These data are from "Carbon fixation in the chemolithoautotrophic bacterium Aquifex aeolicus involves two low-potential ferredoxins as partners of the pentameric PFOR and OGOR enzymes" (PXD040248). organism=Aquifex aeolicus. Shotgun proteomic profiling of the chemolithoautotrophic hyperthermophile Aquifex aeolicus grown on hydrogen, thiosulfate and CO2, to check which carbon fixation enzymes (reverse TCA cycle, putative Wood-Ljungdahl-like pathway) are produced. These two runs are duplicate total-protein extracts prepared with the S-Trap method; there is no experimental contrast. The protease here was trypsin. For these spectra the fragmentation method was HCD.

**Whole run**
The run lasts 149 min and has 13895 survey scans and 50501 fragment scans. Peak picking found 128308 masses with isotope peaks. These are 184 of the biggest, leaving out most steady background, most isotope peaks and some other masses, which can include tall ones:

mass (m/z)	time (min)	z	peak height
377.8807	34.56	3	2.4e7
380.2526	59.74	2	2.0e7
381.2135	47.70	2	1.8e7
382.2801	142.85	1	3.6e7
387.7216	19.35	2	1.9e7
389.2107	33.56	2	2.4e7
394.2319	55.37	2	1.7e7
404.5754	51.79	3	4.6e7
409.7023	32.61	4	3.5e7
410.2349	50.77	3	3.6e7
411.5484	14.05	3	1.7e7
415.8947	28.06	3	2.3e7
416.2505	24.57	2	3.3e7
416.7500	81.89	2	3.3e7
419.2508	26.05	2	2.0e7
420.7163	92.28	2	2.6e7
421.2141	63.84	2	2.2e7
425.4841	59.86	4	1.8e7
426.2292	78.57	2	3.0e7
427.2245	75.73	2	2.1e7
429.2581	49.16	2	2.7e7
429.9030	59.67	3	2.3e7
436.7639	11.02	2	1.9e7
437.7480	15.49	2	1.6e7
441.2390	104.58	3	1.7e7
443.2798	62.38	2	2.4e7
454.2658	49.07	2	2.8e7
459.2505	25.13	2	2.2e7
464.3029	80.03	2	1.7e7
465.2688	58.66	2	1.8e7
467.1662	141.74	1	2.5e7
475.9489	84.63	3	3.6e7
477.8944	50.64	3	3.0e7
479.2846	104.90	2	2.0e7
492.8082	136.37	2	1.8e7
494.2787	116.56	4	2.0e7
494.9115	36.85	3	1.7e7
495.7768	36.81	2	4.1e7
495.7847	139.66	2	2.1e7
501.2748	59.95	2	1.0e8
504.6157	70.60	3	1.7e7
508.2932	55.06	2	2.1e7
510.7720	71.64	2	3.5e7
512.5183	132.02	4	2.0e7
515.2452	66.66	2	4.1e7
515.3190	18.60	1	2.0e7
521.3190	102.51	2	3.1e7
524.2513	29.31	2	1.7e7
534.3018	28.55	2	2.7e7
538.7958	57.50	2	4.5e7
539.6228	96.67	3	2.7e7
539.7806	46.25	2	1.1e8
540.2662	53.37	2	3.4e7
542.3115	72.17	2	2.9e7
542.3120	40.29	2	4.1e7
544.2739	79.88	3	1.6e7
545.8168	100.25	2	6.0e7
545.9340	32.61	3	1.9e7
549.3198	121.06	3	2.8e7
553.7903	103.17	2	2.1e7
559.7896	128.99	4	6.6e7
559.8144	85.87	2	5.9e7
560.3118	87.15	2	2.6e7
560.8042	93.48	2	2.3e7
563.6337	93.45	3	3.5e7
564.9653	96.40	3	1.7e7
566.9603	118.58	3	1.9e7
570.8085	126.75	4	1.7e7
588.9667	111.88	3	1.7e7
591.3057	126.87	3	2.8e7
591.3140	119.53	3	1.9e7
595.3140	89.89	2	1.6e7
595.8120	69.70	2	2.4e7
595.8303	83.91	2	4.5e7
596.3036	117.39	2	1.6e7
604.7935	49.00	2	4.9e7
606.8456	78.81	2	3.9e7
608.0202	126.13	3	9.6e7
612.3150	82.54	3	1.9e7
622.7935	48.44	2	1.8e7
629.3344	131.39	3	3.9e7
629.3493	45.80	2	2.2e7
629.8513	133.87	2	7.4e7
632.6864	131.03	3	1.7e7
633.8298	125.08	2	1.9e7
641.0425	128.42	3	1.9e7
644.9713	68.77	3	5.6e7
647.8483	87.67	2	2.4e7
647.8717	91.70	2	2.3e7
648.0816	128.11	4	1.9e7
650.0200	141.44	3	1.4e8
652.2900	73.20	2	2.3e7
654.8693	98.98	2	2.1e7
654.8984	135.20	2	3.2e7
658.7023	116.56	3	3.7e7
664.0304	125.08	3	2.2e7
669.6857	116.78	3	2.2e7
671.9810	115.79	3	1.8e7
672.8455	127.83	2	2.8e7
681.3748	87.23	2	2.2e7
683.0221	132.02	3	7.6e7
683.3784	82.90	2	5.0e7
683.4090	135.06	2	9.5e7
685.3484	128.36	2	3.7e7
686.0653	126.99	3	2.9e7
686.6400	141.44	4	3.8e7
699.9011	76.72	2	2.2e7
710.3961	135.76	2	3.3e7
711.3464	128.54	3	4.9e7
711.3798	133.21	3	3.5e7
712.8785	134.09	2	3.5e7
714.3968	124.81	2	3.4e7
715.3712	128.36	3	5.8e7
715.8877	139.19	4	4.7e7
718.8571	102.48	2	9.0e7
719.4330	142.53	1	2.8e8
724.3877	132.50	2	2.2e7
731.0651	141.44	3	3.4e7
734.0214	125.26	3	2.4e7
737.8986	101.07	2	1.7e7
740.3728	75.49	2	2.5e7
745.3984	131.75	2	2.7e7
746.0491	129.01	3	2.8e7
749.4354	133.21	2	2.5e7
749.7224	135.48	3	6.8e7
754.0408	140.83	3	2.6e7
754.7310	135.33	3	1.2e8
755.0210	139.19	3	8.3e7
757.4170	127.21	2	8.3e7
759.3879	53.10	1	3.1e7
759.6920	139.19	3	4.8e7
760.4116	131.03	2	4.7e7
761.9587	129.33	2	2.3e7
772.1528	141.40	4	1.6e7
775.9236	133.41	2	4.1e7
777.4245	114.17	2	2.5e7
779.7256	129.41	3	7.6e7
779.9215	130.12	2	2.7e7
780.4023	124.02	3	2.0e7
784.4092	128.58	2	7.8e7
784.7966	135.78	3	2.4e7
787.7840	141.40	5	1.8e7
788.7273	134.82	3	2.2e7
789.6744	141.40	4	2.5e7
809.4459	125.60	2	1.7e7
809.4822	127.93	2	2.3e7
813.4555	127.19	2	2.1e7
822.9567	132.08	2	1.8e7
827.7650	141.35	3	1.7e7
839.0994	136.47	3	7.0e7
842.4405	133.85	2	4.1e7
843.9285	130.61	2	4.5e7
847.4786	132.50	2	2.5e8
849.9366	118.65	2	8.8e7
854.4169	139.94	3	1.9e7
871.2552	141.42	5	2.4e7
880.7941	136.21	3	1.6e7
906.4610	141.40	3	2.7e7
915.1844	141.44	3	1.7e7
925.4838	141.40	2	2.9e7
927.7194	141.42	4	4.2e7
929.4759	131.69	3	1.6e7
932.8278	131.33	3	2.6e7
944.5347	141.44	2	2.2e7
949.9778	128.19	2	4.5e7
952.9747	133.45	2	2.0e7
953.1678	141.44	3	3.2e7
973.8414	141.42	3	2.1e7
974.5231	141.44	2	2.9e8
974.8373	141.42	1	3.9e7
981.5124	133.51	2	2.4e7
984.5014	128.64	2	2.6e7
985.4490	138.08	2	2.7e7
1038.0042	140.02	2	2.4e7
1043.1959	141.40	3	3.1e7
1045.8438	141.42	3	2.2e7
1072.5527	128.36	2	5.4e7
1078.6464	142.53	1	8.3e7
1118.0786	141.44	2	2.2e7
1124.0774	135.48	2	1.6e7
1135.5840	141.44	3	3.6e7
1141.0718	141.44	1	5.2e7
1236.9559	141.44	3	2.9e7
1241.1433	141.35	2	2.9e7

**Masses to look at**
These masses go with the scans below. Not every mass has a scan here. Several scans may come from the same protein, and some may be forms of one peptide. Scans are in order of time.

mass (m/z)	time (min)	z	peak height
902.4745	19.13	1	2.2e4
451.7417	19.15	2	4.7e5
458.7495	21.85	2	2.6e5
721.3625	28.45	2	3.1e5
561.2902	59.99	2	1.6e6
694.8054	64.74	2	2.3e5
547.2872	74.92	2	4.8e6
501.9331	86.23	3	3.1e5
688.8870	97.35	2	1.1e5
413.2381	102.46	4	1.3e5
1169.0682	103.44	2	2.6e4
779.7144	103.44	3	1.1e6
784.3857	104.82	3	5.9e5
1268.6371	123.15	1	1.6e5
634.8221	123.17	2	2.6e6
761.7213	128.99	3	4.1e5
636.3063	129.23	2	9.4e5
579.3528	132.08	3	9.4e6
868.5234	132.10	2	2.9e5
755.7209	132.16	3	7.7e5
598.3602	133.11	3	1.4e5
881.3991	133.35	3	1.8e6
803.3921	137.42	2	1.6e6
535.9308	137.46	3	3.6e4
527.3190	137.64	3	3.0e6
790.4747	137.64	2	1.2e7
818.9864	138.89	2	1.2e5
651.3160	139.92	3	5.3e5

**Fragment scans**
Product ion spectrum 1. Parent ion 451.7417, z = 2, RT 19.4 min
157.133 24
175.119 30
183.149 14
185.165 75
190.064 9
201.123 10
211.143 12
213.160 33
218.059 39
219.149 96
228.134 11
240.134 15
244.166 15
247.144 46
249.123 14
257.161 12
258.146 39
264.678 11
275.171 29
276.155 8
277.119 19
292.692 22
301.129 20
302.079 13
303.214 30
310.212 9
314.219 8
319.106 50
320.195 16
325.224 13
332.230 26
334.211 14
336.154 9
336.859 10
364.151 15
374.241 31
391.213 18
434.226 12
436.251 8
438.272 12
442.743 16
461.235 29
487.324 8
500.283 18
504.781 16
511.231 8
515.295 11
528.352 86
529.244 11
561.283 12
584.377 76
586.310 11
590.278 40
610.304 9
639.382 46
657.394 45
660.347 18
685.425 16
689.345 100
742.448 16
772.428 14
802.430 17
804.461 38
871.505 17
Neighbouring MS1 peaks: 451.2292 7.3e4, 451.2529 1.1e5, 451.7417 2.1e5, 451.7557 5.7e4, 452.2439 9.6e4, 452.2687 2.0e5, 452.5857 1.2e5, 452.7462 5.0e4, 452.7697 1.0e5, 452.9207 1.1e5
Ions assigned:
275.171 → y2+
374.241 → y3+
487.324 → y4+
244.166 → y4++
584.377 → y5+
292.692 → y5++
685.425 → y6+
742.448 → y7+
218.059 → b2+
319.106 → b3+
529.244 → b5+
257.161 → y2-H2O+
258.146 → y2-NH3+
334.211 → y6-H2O++
511.231 → b5-H2O+
610.304 → b6-H2O+
190.064 → a2+
442.743 → prec-H2O++
310.212 → int. PIV
438.272 → int. PIVQ
Rank 1: C[+57.0215]GTPIVQK (99%)
Probably mixed in: VLVEGQEK, 2+, precursor 451.25. Ions: b2+ 213.160, y2+ 276.155, y4+ 461.235, y5+ 590.278, y6+ 689.345, y7+ 802.430

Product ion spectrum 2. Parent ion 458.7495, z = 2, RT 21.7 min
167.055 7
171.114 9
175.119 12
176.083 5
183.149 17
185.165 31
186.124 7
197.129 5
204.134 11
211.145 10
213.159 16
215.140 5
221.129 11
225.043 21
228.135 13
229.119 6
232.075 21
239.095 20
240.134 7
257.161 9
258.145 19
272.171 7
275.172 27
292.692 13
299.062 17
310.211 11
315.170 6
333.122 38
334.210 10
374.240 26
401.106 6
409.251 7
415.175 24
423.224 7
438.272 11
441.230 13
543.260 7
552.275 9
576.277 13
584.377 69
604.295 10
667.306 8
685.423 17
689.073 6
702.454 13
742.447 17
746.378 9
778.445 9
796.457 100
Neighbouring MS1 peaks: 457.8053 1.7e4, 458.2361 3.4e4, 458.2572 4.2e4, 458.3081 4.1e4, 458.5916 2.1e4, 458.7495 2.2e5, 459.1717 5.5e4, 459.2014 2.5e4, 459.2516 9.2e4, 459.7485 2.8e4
Compared with scan 1, the neutral mass is about 14.02 Da heavier. The peaks in common include scan 1's y2+, y3+, y5+, y5++, y6+ and y7+. Moved by the same mass: scan 1's b2+ to 232.075, b3+ to 333.122, b5+ to 543.260.
Ions assigned:
275.172 → y2+
374.240 → y3+
584.377 → y5+
292.692 → y5++
685.423 → y6+
742.447 → y7+
232.075 → b2+
333.122 → b3+
543.260 → b5+
257.161 → y2-H2O+
258.145 → y2-NH3+
334.210 → y6-H2O++
310.211 → int. PIV
438.272 → int. PIVQ
Rank 1: C[+71.0371]GTPIVQK (90%)

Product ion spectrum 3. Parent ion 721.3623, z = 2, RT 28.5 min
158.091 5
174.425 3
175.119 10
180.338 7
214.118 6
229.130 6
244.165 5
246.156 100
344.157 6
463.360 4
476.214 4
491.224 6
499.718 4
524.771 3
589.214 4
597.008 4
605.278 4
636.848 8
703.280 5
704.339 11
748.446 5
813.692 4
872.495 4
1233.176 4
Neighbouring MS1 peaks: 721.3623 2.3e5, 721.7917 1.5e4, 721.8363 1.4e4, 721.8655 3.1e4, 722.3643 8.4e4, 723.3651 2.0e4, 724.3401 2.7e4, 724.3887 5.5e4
Ions assigned:
175.119 → y1+
246.156 → y2+
158.091 → y1-NH3+
229.130 → y2-NH3+
Rank 1: NYGDSYAVRVAAR (30%)

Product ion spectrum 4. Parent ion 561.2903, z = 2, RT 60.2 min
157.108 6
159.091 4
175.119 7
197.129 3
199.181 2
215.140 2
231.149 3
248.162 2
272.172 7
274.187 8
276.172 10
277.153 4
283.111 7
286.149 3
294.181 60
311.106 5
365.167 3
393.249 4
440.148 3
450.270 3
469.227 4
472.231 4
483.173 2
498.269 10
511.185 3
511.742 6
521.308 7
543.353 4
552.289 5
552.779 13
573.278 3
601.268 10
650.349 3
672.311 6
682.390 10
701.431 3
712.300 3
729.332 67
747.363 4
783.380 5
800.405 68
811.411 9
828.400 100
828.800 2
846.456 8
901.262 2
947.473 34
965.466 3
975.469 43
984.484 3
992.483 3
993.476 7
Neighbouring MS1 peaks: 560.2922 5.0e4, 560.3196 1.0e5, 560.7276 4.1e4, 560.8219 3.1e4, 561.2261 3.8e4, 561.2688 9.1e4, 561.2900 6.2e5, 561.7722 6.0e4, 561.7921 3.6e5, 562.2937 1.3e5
Ions assigned:
294.181 → y2+
393.249 → y3+
450.270 → y4+
521.308 → y5+
650.349 → y6+
965.466 → y8+
472.231 → b3+
601.268 → b4+
672.311 → b5+
729.332 → b6+
365.167 → b6++
828.400 → b7+
975.469 → b8+
276.172 → y2-H2O+
277.153 → y2-NH3+
947.473 → y8-H2O+
712.300 → b6-NH3+
573.278 → a4+
800.405 → a7+
552.289 → prec-H2O++
552.779 → prec-NH3++
159.091 → imm. W
Rank 1: RWEEAGVFK (99%)

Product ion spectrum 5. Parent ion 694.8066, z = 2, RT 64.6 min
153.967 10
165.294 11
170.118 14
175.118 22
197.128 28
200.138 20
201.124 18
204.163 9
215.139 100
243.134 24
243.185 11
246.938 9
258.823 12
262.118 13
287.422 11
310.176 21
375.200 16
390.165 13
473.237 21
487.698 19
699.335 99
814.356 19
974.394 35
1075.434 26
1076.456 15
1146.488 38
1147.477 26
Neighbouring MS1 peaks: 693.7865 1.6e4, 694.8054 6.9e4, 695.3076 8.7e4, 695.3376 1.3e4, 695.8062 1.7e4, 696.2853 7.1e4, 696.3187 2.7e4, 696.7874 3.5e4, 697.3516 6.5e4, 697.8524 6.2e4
Ions assigned:
310.176 → y2+
473.237 → y3+
699.335 → y5+
814.356 → y6+
974.394 → y7+
487.698 → y7++
1075.434 → y8+
1146.488 → y9+
243.134 → b2+
215.139 → a2+
390.165 → int. PEY
Rank 1: EIATC[+57.0215]DPEYYK (99%)

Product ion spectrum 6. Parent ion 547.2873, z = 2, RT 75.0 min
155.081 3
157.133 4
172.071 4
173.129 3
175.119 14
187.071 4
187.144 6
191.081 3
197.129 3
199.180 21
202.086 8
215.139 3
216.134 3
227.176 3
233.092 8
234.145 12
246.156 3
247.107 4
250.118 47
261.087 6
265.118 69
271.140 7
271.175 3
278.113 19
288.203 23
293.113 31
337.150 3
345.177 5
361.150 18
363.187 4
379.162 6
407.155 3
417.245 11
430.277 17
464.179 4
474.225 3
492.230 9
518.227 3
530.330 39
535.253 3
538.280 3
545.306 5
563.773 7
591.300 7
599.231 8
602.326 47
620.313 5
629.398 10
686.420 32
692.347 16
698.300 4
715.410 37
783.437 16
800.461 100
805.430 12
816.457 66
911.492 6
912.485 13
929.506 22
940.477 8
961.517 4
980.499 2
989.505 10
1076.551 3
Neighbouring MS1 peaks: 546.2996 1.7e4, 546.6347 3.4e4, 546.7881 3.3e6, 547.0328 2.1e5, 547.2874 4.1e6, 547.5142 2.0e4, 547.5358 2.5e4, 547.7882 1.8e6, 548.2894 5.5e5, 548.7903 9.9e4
Ions assigned:
175.119 → y1+
246.156 → y2+
430.277 → y4+
545.306 → y5+
602.326 → y6+
715.410 → y7+
816.457 → y8+
278.113 → b2+
379.162 → b3+
961.517 → y9-H2O+
261.087 → b2-NH3+
361.150 → b3-H2O+
250.118 → a2+
538.280 → prec-H2O++
Rank 1: NYTIGDAIAR (98%)
Probably mixed in: YENGVLEIR, 2+, precursor 546.79. Ions: y2+ 288.203, b2+ 293.113, b3+ 407.155, y3+ 417.245, b4+ 464.179, y4+ 530.330, y5+ 629.398, y6+ 686.420, y7+ 800.461, y8+ 929.506

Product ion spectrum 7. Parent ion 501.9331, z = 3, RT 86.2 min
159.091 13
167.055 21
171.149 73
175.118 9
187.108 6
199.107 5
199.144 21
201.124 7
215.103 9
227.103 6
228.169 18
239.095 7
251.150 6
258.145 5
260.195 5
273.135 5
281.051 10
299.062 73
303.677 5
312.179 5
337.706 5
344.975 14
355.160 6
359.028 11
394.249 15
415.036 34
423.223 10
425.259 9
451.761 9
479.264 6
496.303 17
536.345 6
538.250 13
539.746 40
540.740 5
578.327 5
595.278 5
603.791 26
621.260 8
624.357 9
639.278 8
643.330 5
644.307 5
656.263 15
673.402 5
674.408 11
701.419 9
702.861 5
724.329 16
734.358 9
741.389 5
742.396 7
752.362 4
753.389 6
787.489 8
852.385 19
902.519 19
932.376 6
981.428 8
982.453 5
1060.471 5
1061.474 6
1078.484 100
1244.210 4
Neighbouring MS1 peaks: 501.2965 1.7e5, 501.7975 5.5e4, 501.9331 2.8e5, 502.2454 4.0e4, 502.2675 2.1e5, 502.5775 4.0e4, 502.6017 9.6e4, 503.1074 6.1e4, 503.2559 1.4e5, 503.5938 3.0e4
Ions assigned:
423.223 → y3+
538.250 → y4+
724.329 → y5+
852.385 → y7+
981.428 → y8+
1078.484 → y9+
539.746 → y9++
603.791 → y10++
702.861 → y12++
199.144 → b2+
258.145 → y2-H2O+
1060.471 → y9-H2O+
595.278 → y10-NH3++
171.149 → a2+
199.107 → int. PE-CO
227.103 → int. PE
228.169 → int. VK
355.160 → int. PEGA
656.263 → int. PEGAWD
159.091 → imm. W
1061.474 → y9-H2O+ M+1
Rank 1: VVVKPEGAWDFEK (99%)

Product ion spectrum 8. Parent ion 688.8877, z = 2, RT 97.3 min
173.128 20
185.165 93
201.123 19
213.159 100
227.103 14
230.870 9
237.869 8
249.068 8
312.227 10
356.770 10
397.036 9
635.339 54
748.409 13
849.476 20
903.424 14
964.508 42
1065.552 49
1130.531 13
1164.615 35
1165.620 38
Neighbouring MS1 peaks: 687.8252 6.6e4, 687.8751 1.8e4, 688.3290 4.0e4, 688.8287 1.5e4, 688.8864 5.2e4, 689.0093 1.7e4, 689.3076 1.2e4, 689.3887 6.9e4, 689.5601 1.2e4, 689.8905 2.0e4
Ions assigned:
635.339 → y5+
849.476 → y7+
964.508 → y8+
1065.552 → y9+
1164.615 → y10+
213.159 → b2+
312.227 → b3+
185.165 → a2+
173.128 → int. VT-CO
201.123 → int. VT
1165.620 → y10+ M+1
Rank 1: VIVTN[+0.9840]TLPVYEK (90%)

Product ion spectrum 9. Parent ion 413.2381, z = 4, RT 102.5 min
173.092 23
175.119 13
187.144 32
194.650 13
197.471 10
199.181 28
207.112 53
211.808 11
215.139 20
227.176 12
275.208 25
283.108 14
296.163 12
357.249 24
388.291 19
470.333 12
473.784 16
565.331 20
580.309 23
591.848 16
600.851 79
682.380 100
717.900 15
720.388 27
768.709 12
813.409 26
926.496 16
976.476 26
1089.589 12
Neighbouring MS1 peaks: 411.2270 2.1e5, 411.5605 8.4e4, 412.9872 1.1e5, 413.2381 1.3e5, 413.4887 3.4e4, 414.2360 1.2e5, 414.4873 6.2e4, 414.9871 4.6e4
Ions assigned:
275.208 → y2+
388.291 → y3+
194.650 → y3++
565.331 → y9++
600.851 → y10++
682.380 → y11++
717.900 → y12++
215.139 → b2+
591.848 → y10-H2O++
187.144 → a2+
173.092 → int. TA
199.181 → int. LL-CO
227.176 → int. LL
Rank 1: ITAYADRLLEDLKK selected as M+1 (90%)

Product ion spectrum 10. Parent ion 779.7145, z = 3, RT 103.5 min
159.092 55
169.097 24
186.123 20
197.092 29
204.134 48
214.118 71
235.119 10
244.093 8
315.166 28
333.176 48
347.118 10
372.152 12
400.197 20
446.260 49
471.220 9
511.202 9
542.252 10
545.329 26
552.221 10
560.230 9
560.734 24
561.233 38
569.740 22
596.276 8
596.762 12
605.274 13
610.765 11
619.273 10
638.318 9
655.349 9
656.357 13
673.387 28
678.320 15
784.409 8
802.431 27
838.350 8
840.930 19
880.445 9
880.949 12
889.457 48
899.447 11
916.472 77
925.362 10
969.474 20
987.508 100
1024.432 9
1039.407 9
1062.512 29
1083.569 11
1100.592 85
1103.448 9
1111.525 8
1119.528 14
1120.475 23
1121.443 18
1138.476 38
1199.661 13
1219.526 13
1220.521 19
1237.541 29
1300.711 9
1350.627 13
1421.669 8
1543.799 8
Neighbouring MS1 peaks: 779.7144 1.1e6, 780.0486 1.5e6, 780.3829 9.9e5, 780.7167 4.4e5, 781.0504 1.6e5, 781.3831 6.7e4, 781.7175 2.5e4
Ions assigned:
204.134 → y2+
333.176 → y3+
446.260 → y4+
545.329 → y5+
673.387 → y6+
802.431 → y7+
916.472 → y8+
987.508 → y9+
1100.592 → y10+
1199.661 → y11+
1300.711 → y12+
1543.799 → y14+
840.930 → y15++
889.457 → y16++
969.474 → y17++
1062.512 → y18++
1119.528 → y19++
214.118 → b2+
400.197 → b3+
560.230 → b4+
1138.476 → b9+
569.740 → b9++
1237.541 → b10+
619.273 → b10++
1350.627 → b11+
1421.669 → b12+
315.166 → y3-H2O+
656.357 → y6-NH3+
899.447 → y8-NH3+
1083.569 → y10-NH3+
880.445 → y16-H2O++
880.949 → y16-NH3++
197.092 → b2-NH3+
1121.443 → b9-NH3+
560.734 → b9-H2O++
1219.526 → b10-H2O+
1220.521 → b10-NH3+
610.765 → b10-NH3++
186.123 → a2+
235.119 → int. PH
244.093 → int. DQ
347.118 → int. WC[+57.0215]
372.152 → int. NEQ
471.220 → int. NEQV
678.320 → int. PHDQTV
159.092 → imm. W
Rank 1: VNWC[+57.0215]PHDQTVLANEQVIEGK (99%)

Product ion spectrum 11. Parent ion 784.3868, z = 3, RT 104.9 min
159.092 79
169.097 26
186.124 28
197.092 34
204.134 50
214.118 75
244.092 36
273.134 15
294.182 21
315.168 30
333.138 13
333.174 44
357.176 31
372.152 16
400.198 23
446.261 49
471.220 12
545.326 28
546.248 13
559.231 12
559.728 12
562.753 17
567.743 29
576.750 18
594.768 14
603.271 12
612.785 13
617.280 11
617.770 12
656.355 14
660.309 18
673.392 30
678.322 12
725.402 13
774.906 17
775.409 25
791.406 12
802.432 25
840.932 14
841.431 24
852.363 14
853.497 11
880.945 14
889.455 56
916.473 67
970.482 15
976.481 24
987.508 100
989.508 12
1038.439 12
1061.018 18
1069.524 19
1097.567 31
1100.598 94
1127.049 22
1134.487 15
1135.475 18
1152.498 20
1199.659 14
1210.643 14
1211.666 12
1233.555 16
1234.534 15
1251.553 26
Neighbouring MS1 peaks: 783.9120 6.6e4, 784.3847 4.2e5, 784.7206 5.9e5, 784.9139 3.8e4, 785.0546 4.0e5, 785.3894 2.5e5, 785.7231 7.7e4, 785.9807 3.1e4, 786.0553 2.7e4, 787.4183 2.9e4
Compared with scan 10, the neutral mass is about 14.02 Da heavier. Shared peaks include scan 10's y6+, y7+, y8+, y9+, y10+, y11+, y15++ and y16++. Moved by the same mass, divided by the ion's charge: scan 10's b9+ to 1152.498, b9++ to 576.750, b10+ to 1251.553, y17++ to 976.481, y18++ to 1069.524.
Ions assigned:
204.134 → y2+
333.174 → y3+
446.261 → y4+
545.326 → y5+
673.392 → y6+
802.432 → y7+
916.473 → y8+
987.508 → y9+
1100.598 → y10+
1199.659 → y11+
840.932 → y15++
889.455 → y16++
976.481 → y17++
1069.524 → y18++
214.118 → b2+
400.198 → b3+
1152.498 → b9+
576.750 → b9++
1251.553 → b10+
315.168 → y3-H2O+
656.355 → y6-NH3+
970.482 → y9-NH3+
880.945 → y16-NH3++
1061.018 → y18-NH3++
197.092 → b2-NH3+
1134.487 → b9-H2O+
1135.475 → b9-NH3+
567.743 → b9-H2O++
1233.555 → b10-H2O+
1234.534 → b10-NH3+
617.280 → b10-H2O++
617.770 → b10-NH3++
186.124 → a2+
244.092 → int. DQ
357.176 → int. EQV
372.152 → int. NEQ
471.220 → int. NEQV
678.322 → int. PHDQTV
159.092 → imm. W
841.431 → y15++ M+1
Rank 1: VNWC[+71.0371]PHDQTVLANEQVIEGK (90%)

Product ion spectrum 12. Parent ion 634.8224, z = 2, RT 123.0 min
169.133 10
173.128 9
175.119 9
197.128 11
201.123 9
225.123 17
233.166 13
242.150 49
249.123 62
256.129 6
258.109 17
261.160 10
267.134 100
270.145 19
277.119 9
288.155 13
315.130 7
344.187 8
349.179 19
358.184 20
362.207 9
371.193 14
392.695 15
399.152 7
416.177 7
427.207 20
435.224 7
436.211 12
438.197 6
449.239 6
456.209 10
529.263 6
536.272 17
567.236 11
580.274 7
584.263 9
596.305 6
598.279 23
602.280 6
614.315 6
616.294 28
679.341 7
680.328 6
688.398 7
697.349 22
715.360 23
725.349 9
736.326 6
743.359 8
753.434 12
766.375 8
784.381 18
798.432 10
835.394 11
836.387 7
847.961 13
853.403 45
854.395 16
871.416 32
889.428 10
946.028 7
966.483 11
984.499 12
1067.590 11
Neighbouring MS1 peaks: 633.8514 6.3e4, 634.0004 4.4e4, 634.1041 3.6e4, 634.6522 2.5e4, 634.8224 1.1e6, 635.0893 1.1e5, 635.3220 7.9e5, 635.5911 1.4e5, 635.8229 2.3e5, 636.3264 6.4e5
Ions assigned:
267.134 → y2+
242.150 → b2+
371.193 → b3+
529.263 → b5+
616.294 → b6+
715.360 → b7+
889.428 → b9+
249.123 → y2-H2O+
362.207 → y3-H2O+
449.239 → y4-H2O+
536.272 → y5-H2O+
225.123 → b2-NH3+
598.279 → b6-H2O+
697.349 → b7-H2O+
784.381 → b8-H2O+
871.416 → b9-H2O+
984.499 → b10-H2O+
173.128 → int. SL-CO
201.123 → int. SL
233.166 → int. LF-CO
258.109 → int. QE
261.160 → int. LF
270.145 → int. TSV-H2O
288.155 → int. TSV
315.130 → int. QEG
416.177 → int. QEGT
435.224 → int. SSLF
Rank 1: IQEGTSVSSLFT (99%)

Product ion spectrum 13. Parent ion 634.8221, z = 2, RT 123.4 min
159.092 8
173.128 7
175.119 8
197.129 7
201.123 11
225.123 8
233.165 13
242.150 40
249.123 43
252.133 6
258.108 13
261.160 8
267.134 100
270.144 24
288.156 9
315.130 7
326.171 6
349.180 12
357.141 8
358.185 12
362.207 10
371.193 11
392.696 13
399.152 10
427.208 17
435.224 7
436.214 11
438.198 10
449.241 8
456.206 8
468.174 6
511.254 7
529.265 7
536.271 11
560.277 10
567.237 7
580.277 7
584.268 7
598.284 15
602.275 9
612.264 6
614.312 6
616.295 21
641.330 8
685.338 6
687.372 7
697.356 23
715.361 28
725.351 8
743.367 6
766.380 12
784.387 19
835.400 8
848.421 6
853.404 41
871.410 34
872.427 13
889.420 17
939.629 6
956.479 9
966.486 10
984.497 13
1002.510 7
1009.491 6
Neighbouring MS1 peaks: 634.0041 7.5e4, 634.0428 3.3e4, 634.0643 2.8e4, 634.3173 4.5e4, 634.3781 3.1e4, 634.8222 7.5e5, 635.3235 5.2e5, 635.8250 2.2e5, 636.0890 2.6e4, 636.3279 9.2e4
Same precursor as scan 12 and at about the same time. Recurring here: that scan's b2+, b3+, b5+, b6+, b7+, b9+ and y2+.
Ions assigned:
267.134 → y2+
242.150 → b2+
371.193 → b3+
529.265 → b5+
616.295 → b6+
715.361 → b7+
889.420 → b9+
1002.510 → b10+
249.123 → y2-H2O+
362.207 → y3-H2O+
449.241 → y4-H2O+
536.271 → y5-H2O+
1009.491 → y10-H2O+
225.123 → b2-NH3+
511.254 → b5-H2O+
598.284 → b6-H2O+
697.356 → b7-H2O+
784.387 → b8-H2O+
871.410 → b9-H2O+
984.497 → b10-H2O+
687.372 → a7+
173.128 → int. SL-CO
201.123 → int. SL
233.165 → int. LF-CO
258.108 → int. QE
261.160 → int. LF
270.144 → int. TSV-H2O
288.156 → int. TSV
315.130 → int. QEG
435.224 → int. SSLF
Rank 1: IQEGTSVSSLFT (99%)

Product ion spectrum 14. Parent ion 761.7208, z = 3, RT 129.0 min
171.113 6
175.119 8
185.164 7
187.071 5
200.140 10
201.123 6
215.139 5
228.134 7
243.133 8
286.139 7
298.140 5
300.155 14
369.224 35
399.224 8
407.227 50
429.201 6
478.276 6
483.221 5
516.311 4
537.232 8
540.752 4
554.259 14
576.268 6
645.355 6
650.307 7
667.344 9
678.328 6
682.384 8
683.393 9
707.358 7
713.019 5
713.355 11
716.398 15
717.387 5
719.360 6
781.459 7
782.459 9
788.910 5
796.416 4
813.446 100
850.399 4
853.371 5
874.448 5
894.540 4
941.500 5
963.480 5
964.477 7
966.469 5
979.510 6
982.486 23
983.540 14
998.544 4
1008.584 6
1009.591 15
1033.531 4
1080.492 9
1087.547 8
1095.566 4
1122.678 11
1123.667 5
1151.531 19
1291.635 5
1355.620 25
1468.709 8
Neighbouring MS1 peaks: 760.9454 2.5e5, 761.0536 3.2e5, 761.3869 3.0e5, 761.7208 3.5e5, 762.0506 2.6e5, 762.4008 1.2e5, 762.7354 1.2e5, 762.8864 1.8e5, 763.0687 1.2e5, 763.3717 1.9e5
Ions assigned:
516.311 → y5+
645.355 → y6+
716.398 → y7+
813.446 → y8+
407.227 → y8++
228.134 → b2+
478.276 → b4+
1080.492 → b9+
540.752 → b9++
1151.531 → b10+
576.268 → b10++
1355.620 → b12+
1468.709 → b13+
796.416 → y8-NH3+
200.140 → a2+
171.113 → int. GL
187.071 → int. DA
298.140 → int. PAE
483.221 → int. PAENA
554.259 → int. PAENAA
Rank 1: NILHPM[+15.9949]GWDAFGLPAENAAIK selected as M+2 (95%)

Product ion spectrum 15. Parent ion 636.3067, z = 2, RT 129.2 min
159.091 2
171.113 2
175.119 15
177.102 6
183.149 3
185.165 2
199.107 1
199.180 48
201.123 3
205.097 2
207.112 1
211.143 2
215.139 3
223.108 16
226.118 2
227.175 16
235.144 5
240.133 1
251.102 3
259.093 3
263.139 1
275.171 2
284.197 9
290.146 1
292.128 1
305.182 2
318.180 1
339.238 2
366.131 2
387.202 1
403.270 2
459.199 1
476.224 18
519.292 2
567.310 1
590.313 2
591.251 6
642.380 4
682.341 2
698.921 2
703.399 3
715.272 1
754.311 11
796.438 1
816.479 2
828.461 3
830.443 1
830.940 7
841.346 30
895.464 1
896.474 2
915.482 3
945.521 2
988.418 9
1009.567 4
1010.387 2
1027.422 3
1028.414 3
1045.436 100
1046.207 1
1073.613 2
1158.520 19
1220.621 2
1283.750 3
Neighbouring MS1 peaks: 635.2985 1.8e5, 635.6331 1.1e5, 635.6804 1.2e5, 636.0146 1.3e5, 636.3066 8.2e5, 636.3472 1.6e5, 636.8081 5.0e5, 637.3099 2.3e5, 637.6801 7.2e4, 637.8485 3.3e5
Ions assigned:
175.119 → y1+
290.146 → y2+
476.224 → y3+
591.251 → y4+
754.311 → y5+
841.346 → y6+
988.418 → y7+
1045.436 → y8+
1158.520 → y9+
227.175 → b2+
284.197 → b3+
459.199 → y3-NH3+
1027.422 → y8-H2O+
1028.414 → y8-NH3+
199.180 → a2+
171.113 → int. LG
177.102 → int. GF-CO
205.097 → int. GF
292.128 → int. GFS
318.180 → int. LGF
366.131 → int. SYD
159.091 → imm. W
Rank 1: ILGFSYDWDR (99%)
Probably mixed in: SYEEIPLKEILSVEGAK, 3+, precursor 635.68. Ions: b2+ 251.102, y3+ 275.171, y6+ 590.313, y7+ 703.399, y8+ 816.479, y9+ 945.521, y10+ 1073.613, y12+ 1283.750

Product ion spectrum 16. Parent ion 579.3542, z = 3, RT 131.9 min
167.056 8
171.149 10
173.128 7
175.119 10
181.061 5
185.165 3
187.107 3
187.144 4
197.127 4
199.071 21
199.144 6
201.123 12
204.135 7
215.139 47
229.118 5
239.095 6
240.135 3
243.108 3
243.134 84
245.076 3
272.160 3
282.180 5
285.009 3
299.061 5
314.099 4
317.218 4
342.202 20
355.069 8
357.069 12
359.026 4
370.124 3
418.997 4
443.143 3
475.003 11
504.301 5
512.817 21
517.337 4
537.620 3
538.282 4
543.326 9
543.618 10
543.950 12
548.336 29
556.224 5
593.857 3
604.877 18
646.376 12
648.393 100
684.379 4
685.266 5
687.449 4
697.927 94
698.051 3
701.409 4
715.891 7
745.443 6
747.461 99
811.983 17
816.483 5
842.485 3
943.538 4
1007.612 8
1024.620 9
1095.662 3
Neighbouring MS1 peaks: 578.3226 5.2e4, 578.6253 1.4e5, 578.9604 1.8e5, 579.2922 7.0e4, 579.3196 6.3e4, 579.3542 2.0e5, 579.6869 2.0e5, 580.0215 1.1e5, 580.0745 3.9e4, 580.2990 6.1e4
Ions assigned:
175.119 → y1+
701.409 → y6+
1024.620 → y9+
512.817 → y9++
1095.662 → y10+
548.336 → y10++
604.877 → y11++
648.393 → y12++
697.927 → y13++
747.461 → y14++
811.983 → y15++
243.134 → b2+
342.202 → b3+
684.379 → y6-NH3+
504.301 → y9-NH3++
215.139 → a2+
171.149 → int. VV-CO
173.128 → int. SI-CO
187.107 → int. VS
199.144 → int. VV
201.123 → int. SI
229.118 → int. EV
272.160 → int. SIA
282.180 → int. IAP
Rank 1: LEVVSIAPLIGEAIRR (99%)

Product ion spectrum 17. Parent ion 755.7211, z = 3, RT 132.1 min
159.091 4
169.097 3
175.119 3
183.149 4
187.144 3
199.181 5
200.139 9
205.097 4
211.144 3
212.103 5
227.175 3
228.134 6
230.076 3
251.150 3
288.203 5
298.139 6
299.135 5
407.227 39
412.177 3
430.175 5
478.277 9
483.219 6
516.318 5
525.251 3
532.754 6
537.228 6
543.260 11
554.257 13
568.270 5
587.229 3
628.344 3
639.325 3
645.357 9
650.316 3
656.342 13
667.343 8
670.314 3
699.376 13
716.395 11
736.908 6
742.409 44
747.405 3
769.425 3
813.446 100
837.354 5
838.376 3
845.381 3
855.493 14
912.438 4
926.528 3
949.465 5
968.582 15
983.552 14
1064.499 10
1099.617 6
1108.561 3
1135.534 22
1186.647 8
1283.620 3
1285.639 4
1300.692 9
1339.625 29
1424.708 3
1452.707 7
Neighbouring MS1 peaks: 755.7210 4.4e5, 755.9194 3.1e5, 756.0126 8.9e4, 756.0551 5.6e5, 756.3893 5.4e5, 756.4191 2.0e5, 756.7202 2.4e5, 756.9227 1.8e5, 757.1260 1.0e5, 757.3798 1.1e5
Ions assigned:
516.318 → y5+
645.357 → y6+
716.395 → y7+
813.446 → y8+
407.227 → y8++
926.528 → y9+
983.552 → y10+
228.134 → b2+
478.277 → b4+
949.465 → b8+
1064.499 → b9+
532.754 → b9++
1135.534 → b10+
568.270 → b10++
1339.625 → b12+
670.314 → b12++
1452.707 → b13+
200.139 → a2+
1424.708 → a13+
169.097 → int. PA
199.181 → int. IL-CO
205.097 → int. FG
227.175 → int. IL
251.150 → int. LH
298.139 → int. PAE
430.175 → int. GWDA
483.219 → int. PAENA
554.257 → int. PAENAA
587.229 → int. PMGWD
159.091 → imm. W
Rank 1: NILHPMGWDAFGLPAENAAIK (99%)
Probably mixed in: IPNSMLIPLDELR, 2+, precursor 755.92. Ions: y1+ 175.119, b2+ 211.144, y2+ 288.203, b5+ 543.260, b6+ 656.342, y6+ 742.409, b7+ 769.425, y7+ 855.493, y8+ 968.582, y9+ 1099.617, y10+ 1186.647, y11+ 1300.692

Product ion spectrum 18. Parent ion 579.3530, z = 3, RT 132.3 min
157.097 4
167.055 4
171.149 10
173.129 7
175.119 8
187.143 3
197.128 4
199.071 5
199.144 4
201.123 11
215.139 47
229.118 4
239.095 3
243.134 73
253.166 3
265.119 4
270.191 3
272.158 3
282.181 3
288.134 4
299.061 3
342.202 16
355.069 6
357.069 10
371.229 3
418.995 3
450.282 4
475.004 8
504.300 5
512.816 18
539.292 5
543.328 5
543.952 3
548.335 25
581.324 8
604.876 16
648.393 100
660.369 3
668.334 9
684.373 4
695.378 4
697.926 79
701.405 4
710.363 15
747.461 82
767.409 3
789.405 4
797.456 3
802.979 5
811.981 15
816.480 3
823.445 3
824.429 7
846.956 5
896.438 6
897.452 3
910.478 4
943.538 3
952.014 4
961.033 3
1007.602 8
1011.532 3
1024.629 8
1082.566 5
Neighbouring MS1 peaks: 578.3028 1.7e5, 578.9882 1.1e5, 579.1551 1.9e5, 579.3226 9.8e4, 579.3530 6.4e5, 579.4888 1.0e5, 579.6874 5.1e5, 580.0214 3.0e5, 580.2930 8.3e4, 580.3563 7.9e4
Same precursor as scan 16 and at about the same time. Shared peaks include that scan's y9+, y9++, y10++, y11++, y12++, y13++, y14++ and y15++.
Ions assigned:
175.119 → y1+
701.405 → y6+
1024.629 → y9+
512.816 → y9++
548.335 → y10++
604.876 → y11++
648.393 → y12++
697.926 → y13++
747.461 → y14++
811.981 → y15++
243.134 → b2+
342.202 → b3+
684.373 → y6-NH3+
797.456 → y7-NH3+
1007.602 → y9-NH3+
504.300 → y9-NH3++
802.979 → y15-H2O++
215.139 → a2+
171.149 → int. VV-CO
173.129 → int. SI-CO
199.144 → int. VV
201.123 → int. SI
229.118 → int. EV
270.191 → int. IR
272.158 → int. SIA
282.181 → int. IAP
371.229 → int. VSIA
Rank 1: LEVVSIAPLIGEAIRR (99%)

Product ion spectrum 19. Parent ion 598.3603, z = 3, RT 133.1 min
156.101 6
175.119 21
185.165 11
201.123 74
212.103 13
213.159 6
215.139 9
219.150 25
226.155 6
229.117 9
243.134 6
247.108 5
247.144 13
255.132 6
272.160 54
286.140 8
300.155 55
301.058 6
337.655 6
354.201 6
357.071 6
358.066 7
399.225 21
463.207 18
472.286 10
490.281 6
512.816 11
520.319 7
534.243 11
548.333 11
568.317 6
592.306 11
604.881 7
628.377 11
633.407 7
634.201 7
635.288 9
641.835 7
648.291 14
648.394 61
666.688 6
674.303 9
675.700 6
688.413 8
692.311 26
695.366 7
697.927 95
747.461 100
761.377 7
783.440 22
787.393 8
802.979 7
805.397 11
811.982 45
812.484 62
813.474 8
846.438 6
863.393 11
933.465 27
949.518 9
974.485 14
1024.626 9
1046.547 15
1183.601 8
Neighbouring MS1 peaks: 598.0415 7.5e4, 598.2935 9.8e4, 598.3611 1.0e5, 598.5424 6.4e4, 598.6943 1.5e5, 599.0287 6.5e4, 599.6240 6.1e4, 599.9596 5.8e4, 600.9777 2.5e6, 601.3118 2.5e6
Compared with scan 16, the neutral mass is about 57.02 Da heavier. Recurring here: that scan's y9+, y9++, y10++, y11++, y12++, y13++, y14++ and y15++. Shifted by that mass: that scan's b2+ to 300.155, b3+ to 399.225.
Ions assigned:
175.119 → y1+
1024.626 → y9+
512.816 → y9++
548.333 → y10++
604.881 → y11++
648.394 → y12++
697.927 → y13++
747.461 → y14++
811.982 → y15++
300.155 → b2+
399.225 → b3+
802.979 → y15-H2O++
272.160 → a2+
201.123 → int. SI
229.117 → int. EV
812.484 → y15++ M+1
Rank 1: [+57.0215]-LEVVSIAPLIGEAIRR (65%) / LE[+57.0215]VVSIAPLIGEAIRR (10%)

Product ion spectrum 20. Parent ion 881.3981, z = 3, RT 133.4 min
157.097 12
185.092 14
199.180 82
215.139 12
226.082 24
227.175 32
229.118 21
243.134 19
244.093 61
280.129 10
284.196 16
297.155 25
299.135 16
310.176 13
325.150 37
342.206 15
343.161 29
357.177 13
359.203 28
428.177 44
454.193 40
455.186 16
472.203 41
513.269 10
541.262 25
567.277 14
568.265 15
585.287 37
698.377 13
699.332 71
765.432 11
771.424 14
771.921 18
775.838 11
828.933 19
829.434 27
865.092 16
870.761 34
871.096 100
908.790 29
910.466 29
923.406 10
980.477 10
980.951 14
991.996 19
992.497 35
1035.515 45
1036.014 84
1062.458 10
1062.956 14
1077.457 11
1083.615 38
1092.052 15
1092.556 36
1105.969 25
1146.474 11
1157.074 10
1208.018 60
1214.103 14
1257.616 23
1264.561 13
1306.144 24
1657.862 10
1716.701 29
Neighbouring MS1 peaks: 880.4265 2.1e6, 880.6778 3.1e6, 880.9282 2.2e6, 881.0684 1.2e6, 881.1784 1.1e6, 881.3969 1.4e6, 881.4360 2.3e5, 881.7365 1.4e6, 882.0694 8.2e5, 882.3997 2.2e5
Ions assigned:
310.176 → y2+
699.332 → y5+
1146.474 → y9+
923.406 → y14++
1062.458 → y16++
1105.969 → y17++
1208.018 → y19++
1264.561 → y20++
227.175 → b2+
284.196 → b3+
199.180 → a2+
1062.956 → y16++ M+1
Rank 1: ILGFSYDWDREIATC[+57.0215]DPEYYK selected as M+1 (90%)

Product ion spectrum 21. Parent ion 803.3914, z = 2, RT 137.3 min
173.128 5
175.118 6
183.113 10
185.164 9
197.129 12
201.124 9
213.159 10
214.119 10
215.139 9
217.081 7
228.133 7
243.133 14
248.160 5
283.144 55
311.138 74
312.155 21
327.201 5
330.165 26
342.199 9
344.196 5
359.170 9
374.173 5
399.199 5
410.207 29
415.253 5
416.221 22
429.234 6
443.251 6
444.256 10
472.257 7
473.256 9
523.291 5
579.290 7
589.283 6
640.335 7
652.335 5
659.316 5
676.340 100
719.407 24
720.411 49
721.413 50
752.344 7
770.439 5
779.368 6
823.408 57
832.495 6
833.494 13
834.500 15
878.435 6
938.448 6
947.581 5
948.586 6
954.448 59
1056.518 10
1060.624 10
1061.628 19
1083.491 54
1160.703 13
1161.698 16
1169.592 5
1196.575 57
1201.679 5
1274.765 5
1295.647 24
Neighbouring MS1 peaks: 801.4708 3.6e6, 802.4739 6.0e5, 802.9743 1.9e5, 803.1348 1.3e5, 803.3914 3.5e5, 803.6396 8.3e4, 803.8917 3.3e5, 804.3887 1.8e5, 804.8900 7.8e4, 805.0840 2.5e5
Ions assigned:
175.118 → y1+
416.221 → y4+
579.290 → y5+
676.340 → y6+
823.408 → y7+
954.448 → y8+
1083.491 → y9+
1196.575 → y10+
1295.647 → y11+
311.138 → b2+
410.207 → b3+
523.291 → b4+
652.335 → b5+
399.199 → y4-NH3+
659.316 → y6-NH3+
283.144 → a2+
185.164 → int. VL-CO
213.159 → int. VL
215.139 → int. LE-CO
243.133 → int. LE
342.199 → int. VLE
374.173 → int. LEM
Rank 1: FYVLEMFPYPSGR (99%)

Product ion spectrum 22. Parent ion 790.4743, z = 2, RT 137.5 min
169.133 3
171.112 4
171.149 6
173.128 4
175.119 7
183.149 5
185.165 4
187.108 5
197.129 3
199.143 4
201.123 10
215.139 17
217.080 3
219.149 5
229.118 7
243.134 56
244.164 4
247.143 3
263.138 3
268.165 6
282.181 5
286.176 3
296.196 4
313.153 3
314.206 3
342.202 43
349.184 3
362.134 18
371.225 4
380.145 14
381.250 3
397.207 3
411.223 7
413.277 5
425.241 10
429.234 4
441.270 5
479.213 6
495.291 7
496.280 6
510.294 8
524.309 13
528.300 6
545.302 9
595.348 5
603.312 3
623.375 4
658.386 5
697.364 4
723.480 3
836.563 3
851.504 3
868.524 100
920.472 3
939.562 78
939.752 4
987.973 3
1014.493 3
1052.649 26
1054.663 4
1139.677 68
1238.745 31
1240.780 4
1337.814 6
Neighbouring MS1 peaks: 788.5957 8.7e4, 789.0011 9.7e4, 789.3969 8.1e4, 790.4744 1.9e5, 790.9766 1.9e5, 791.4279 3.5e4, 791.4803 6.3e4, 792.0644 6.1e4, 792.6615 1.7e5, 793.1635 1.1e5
Compared with scan 18, the neutral mass is about 156.10 Da lighter. The peaks in common include scan 18's b2+, b3+ and y1+. Moved by the same mass: scan 18's y6+ to 545.302 (y5+ here), y9+ to 868.524 (y8+ here).
Ions assigned:
175.119 → y1+
545.302 → y5+
658.386 → y6+
868.524 → y8+
939.562 → y9+
1052.649 → y10+
1139.677 → y11+
1238.745 → y12+
1337.814 → y13+
243.134 → b2+
342.202 → b3+
441.270 → b4+
528.300 → b5+
851.504 → y8-NH3+
510.294 → b5-H2O+
623.375 → b6-H2O+
215.139 → a2+
314.206 → a3+
413.277 → a4+
171.112 → int. IG
171.149 → int. VV-CO
173.128 → int. SI-CO
187.108 → int. VS
199.143 → int. VV
201.123 → int. SI
229.118 → int. EV
268.165 → int. VVS-H2O
282.181 → int. IAP
286.176 → int. VVS
381.250 → int. PLIG
Rank 1: LEVVSIAPLIGEAIR (99%)

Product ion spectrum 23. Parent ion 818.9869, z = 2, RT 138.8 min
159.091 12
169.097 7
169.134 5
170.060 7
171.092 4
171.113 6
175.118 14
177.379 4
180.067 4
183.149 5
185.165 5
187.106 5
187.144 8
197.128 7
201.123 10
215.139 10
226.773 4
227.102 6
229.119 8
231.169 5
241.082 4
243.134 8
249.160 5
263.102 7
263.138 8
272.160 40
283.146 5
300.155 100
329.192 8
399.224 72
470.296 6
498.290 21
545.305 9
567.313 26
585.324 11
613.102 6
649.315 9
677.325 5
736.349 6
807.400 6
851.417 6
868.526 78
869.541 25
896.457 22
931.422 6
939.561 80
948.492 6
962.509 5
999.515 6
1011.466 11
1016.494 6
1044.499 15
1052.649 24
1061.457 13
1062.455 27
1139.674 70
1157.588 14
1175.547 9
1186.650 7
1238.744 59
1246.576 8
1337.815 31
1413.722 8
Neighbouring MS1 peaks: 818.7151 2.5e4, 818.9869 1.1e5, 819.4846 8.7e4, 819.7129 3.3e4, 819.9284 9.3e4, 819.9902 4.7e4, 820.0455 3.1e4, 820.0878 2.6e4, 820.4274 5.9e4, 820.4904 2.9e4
Relative to scan 22, the neutral mass is about 57.03 Da heavier. Recurring here: scan 22's y1+, y5+, y8+, y9+, y10+, y11+, y12+ and y13+. Moved by the same mass: that scan's b2+ to 300.155, b3+ to 399.224, b4+ to 498.290, b5+ to 585.324.
Ions assigned:
175.118 → y1+
545.305 → y5+
868.526 → y8+
939.561 → y9+
1052.649 → y10+
1139.674 → y11+
1238.744 → y12+
1337.815 → y13+
171.113 → b1+
300.155 → b2+
399.224 → b3+
498.290 → b4+
585.324 → b5+
567.313 → b5-H2O+
272.160 → a2+
470.296 → a4+
169.097 → int. AP
187.106 → int. VS
201.123 → int. SI
229.119 → int. EV
Rank 1: [+57.0215]-LEVVSIAPLIGEAIR (80%) / LE[+57.0215]VVSIAPLIGEAIR (10%)

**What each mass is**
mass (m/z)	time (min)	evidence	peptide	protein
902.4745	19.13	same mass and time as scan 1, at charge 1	C[+57.0215]GTPIVQK	leuS
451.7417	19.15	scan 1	C[+57.0215]GTPIVQK	leuS
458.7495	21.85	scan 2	C[+71.0371]GTPIVQK	leuS
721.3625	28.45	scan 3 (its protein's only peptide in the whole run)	NYGDSYAVRVAAR (only a guess)	mbhL3, if the peptide is right (rests on one peptide)
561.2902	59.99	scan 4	RWEEAGVFK	leuS
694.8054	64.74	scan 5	EIATC[+57.0215]DPEYYK	leuS
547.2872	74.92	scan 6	NYTIGDAIAR	leuS
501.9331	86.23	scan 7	VVVKPEGAWDFEK	leuS
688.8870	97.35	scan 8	VIVTN[+0.9840]TLPVYEK	prs
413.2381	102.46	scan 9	ITAYADRLLEDLKK selected as M+1	leuS
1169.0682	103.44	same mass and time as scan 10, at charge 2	VNWC[+57.0215]PHDQTVLANEQVIEGK	leuS
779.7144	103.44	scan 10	VNWC[+57.0215]PHDQTVLANEQVIEGK	leuS
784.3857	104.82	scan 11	VNWC[+71.0371]PHDQTVLANEQVIEGK	leuS
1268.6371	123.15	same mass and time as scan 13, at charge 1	IQEGTSVSSLFT	prs
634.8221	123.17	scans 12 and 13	IQEGTSVSSLFT	prs
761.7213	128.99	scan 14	NILHPM[+15.9949]GWDAFGLPAENAAIK selected as M+2	leuS
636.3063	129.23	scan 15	ILGFSYDWDR	leuS
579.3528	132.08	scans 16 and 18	LEVVSIAPLIGEAIRR	prs
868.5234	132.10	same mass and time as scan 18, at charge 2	LEVVSIAPLIGEAIRR	prs
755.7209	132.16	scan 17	NILHPMGWDAFGLPAENAAIK	leuS
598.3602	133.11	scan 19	[+57.0215]-LEVVSIAPLIGEAIRR (uncertain)	prs, if the peptide is right
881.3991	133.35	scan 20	ILGFSYDWDREIATC[+57.0215]DPEYYK selected as M+1	leuS
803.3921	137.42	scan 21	FYVLEMFPYPSGR	leuS
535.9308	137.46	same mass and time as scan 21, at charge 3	FYVLEMFPYPSGR	leuS
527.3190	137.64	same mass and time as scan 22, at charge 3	LEVVSIAPLIGEAIR	prs
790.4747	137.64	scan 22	LEVVSIAPLIGEAIR	prs
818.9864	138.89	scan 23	[+57.0215]-LEVVSIAPLIGEAIR (site uncertain)	prs
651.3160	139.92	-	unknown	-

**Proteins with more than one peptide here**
- Scans 1, 2, 4, 5, 6, 7, 9, 10, 11, 14, 15, 17, 20 and 21: 11 peptides of Leucine--tRNA ligase subunit alpha (leuS, O66680). These scans cover residues 17-25, 34-46, 54-63, 71-91, 113-133, 155-174, 178-185, 194-207 and 386-398 of its 634 residues.
- Scans 8, 12, 13, 16, 18, 22 and 23: 4 peptides of Ribose-phosphate pyrophosphokinase (prs, O67556). These scans cover residues 268-279 and 284-311 of its 311 residues. Scan 19 may belong here too.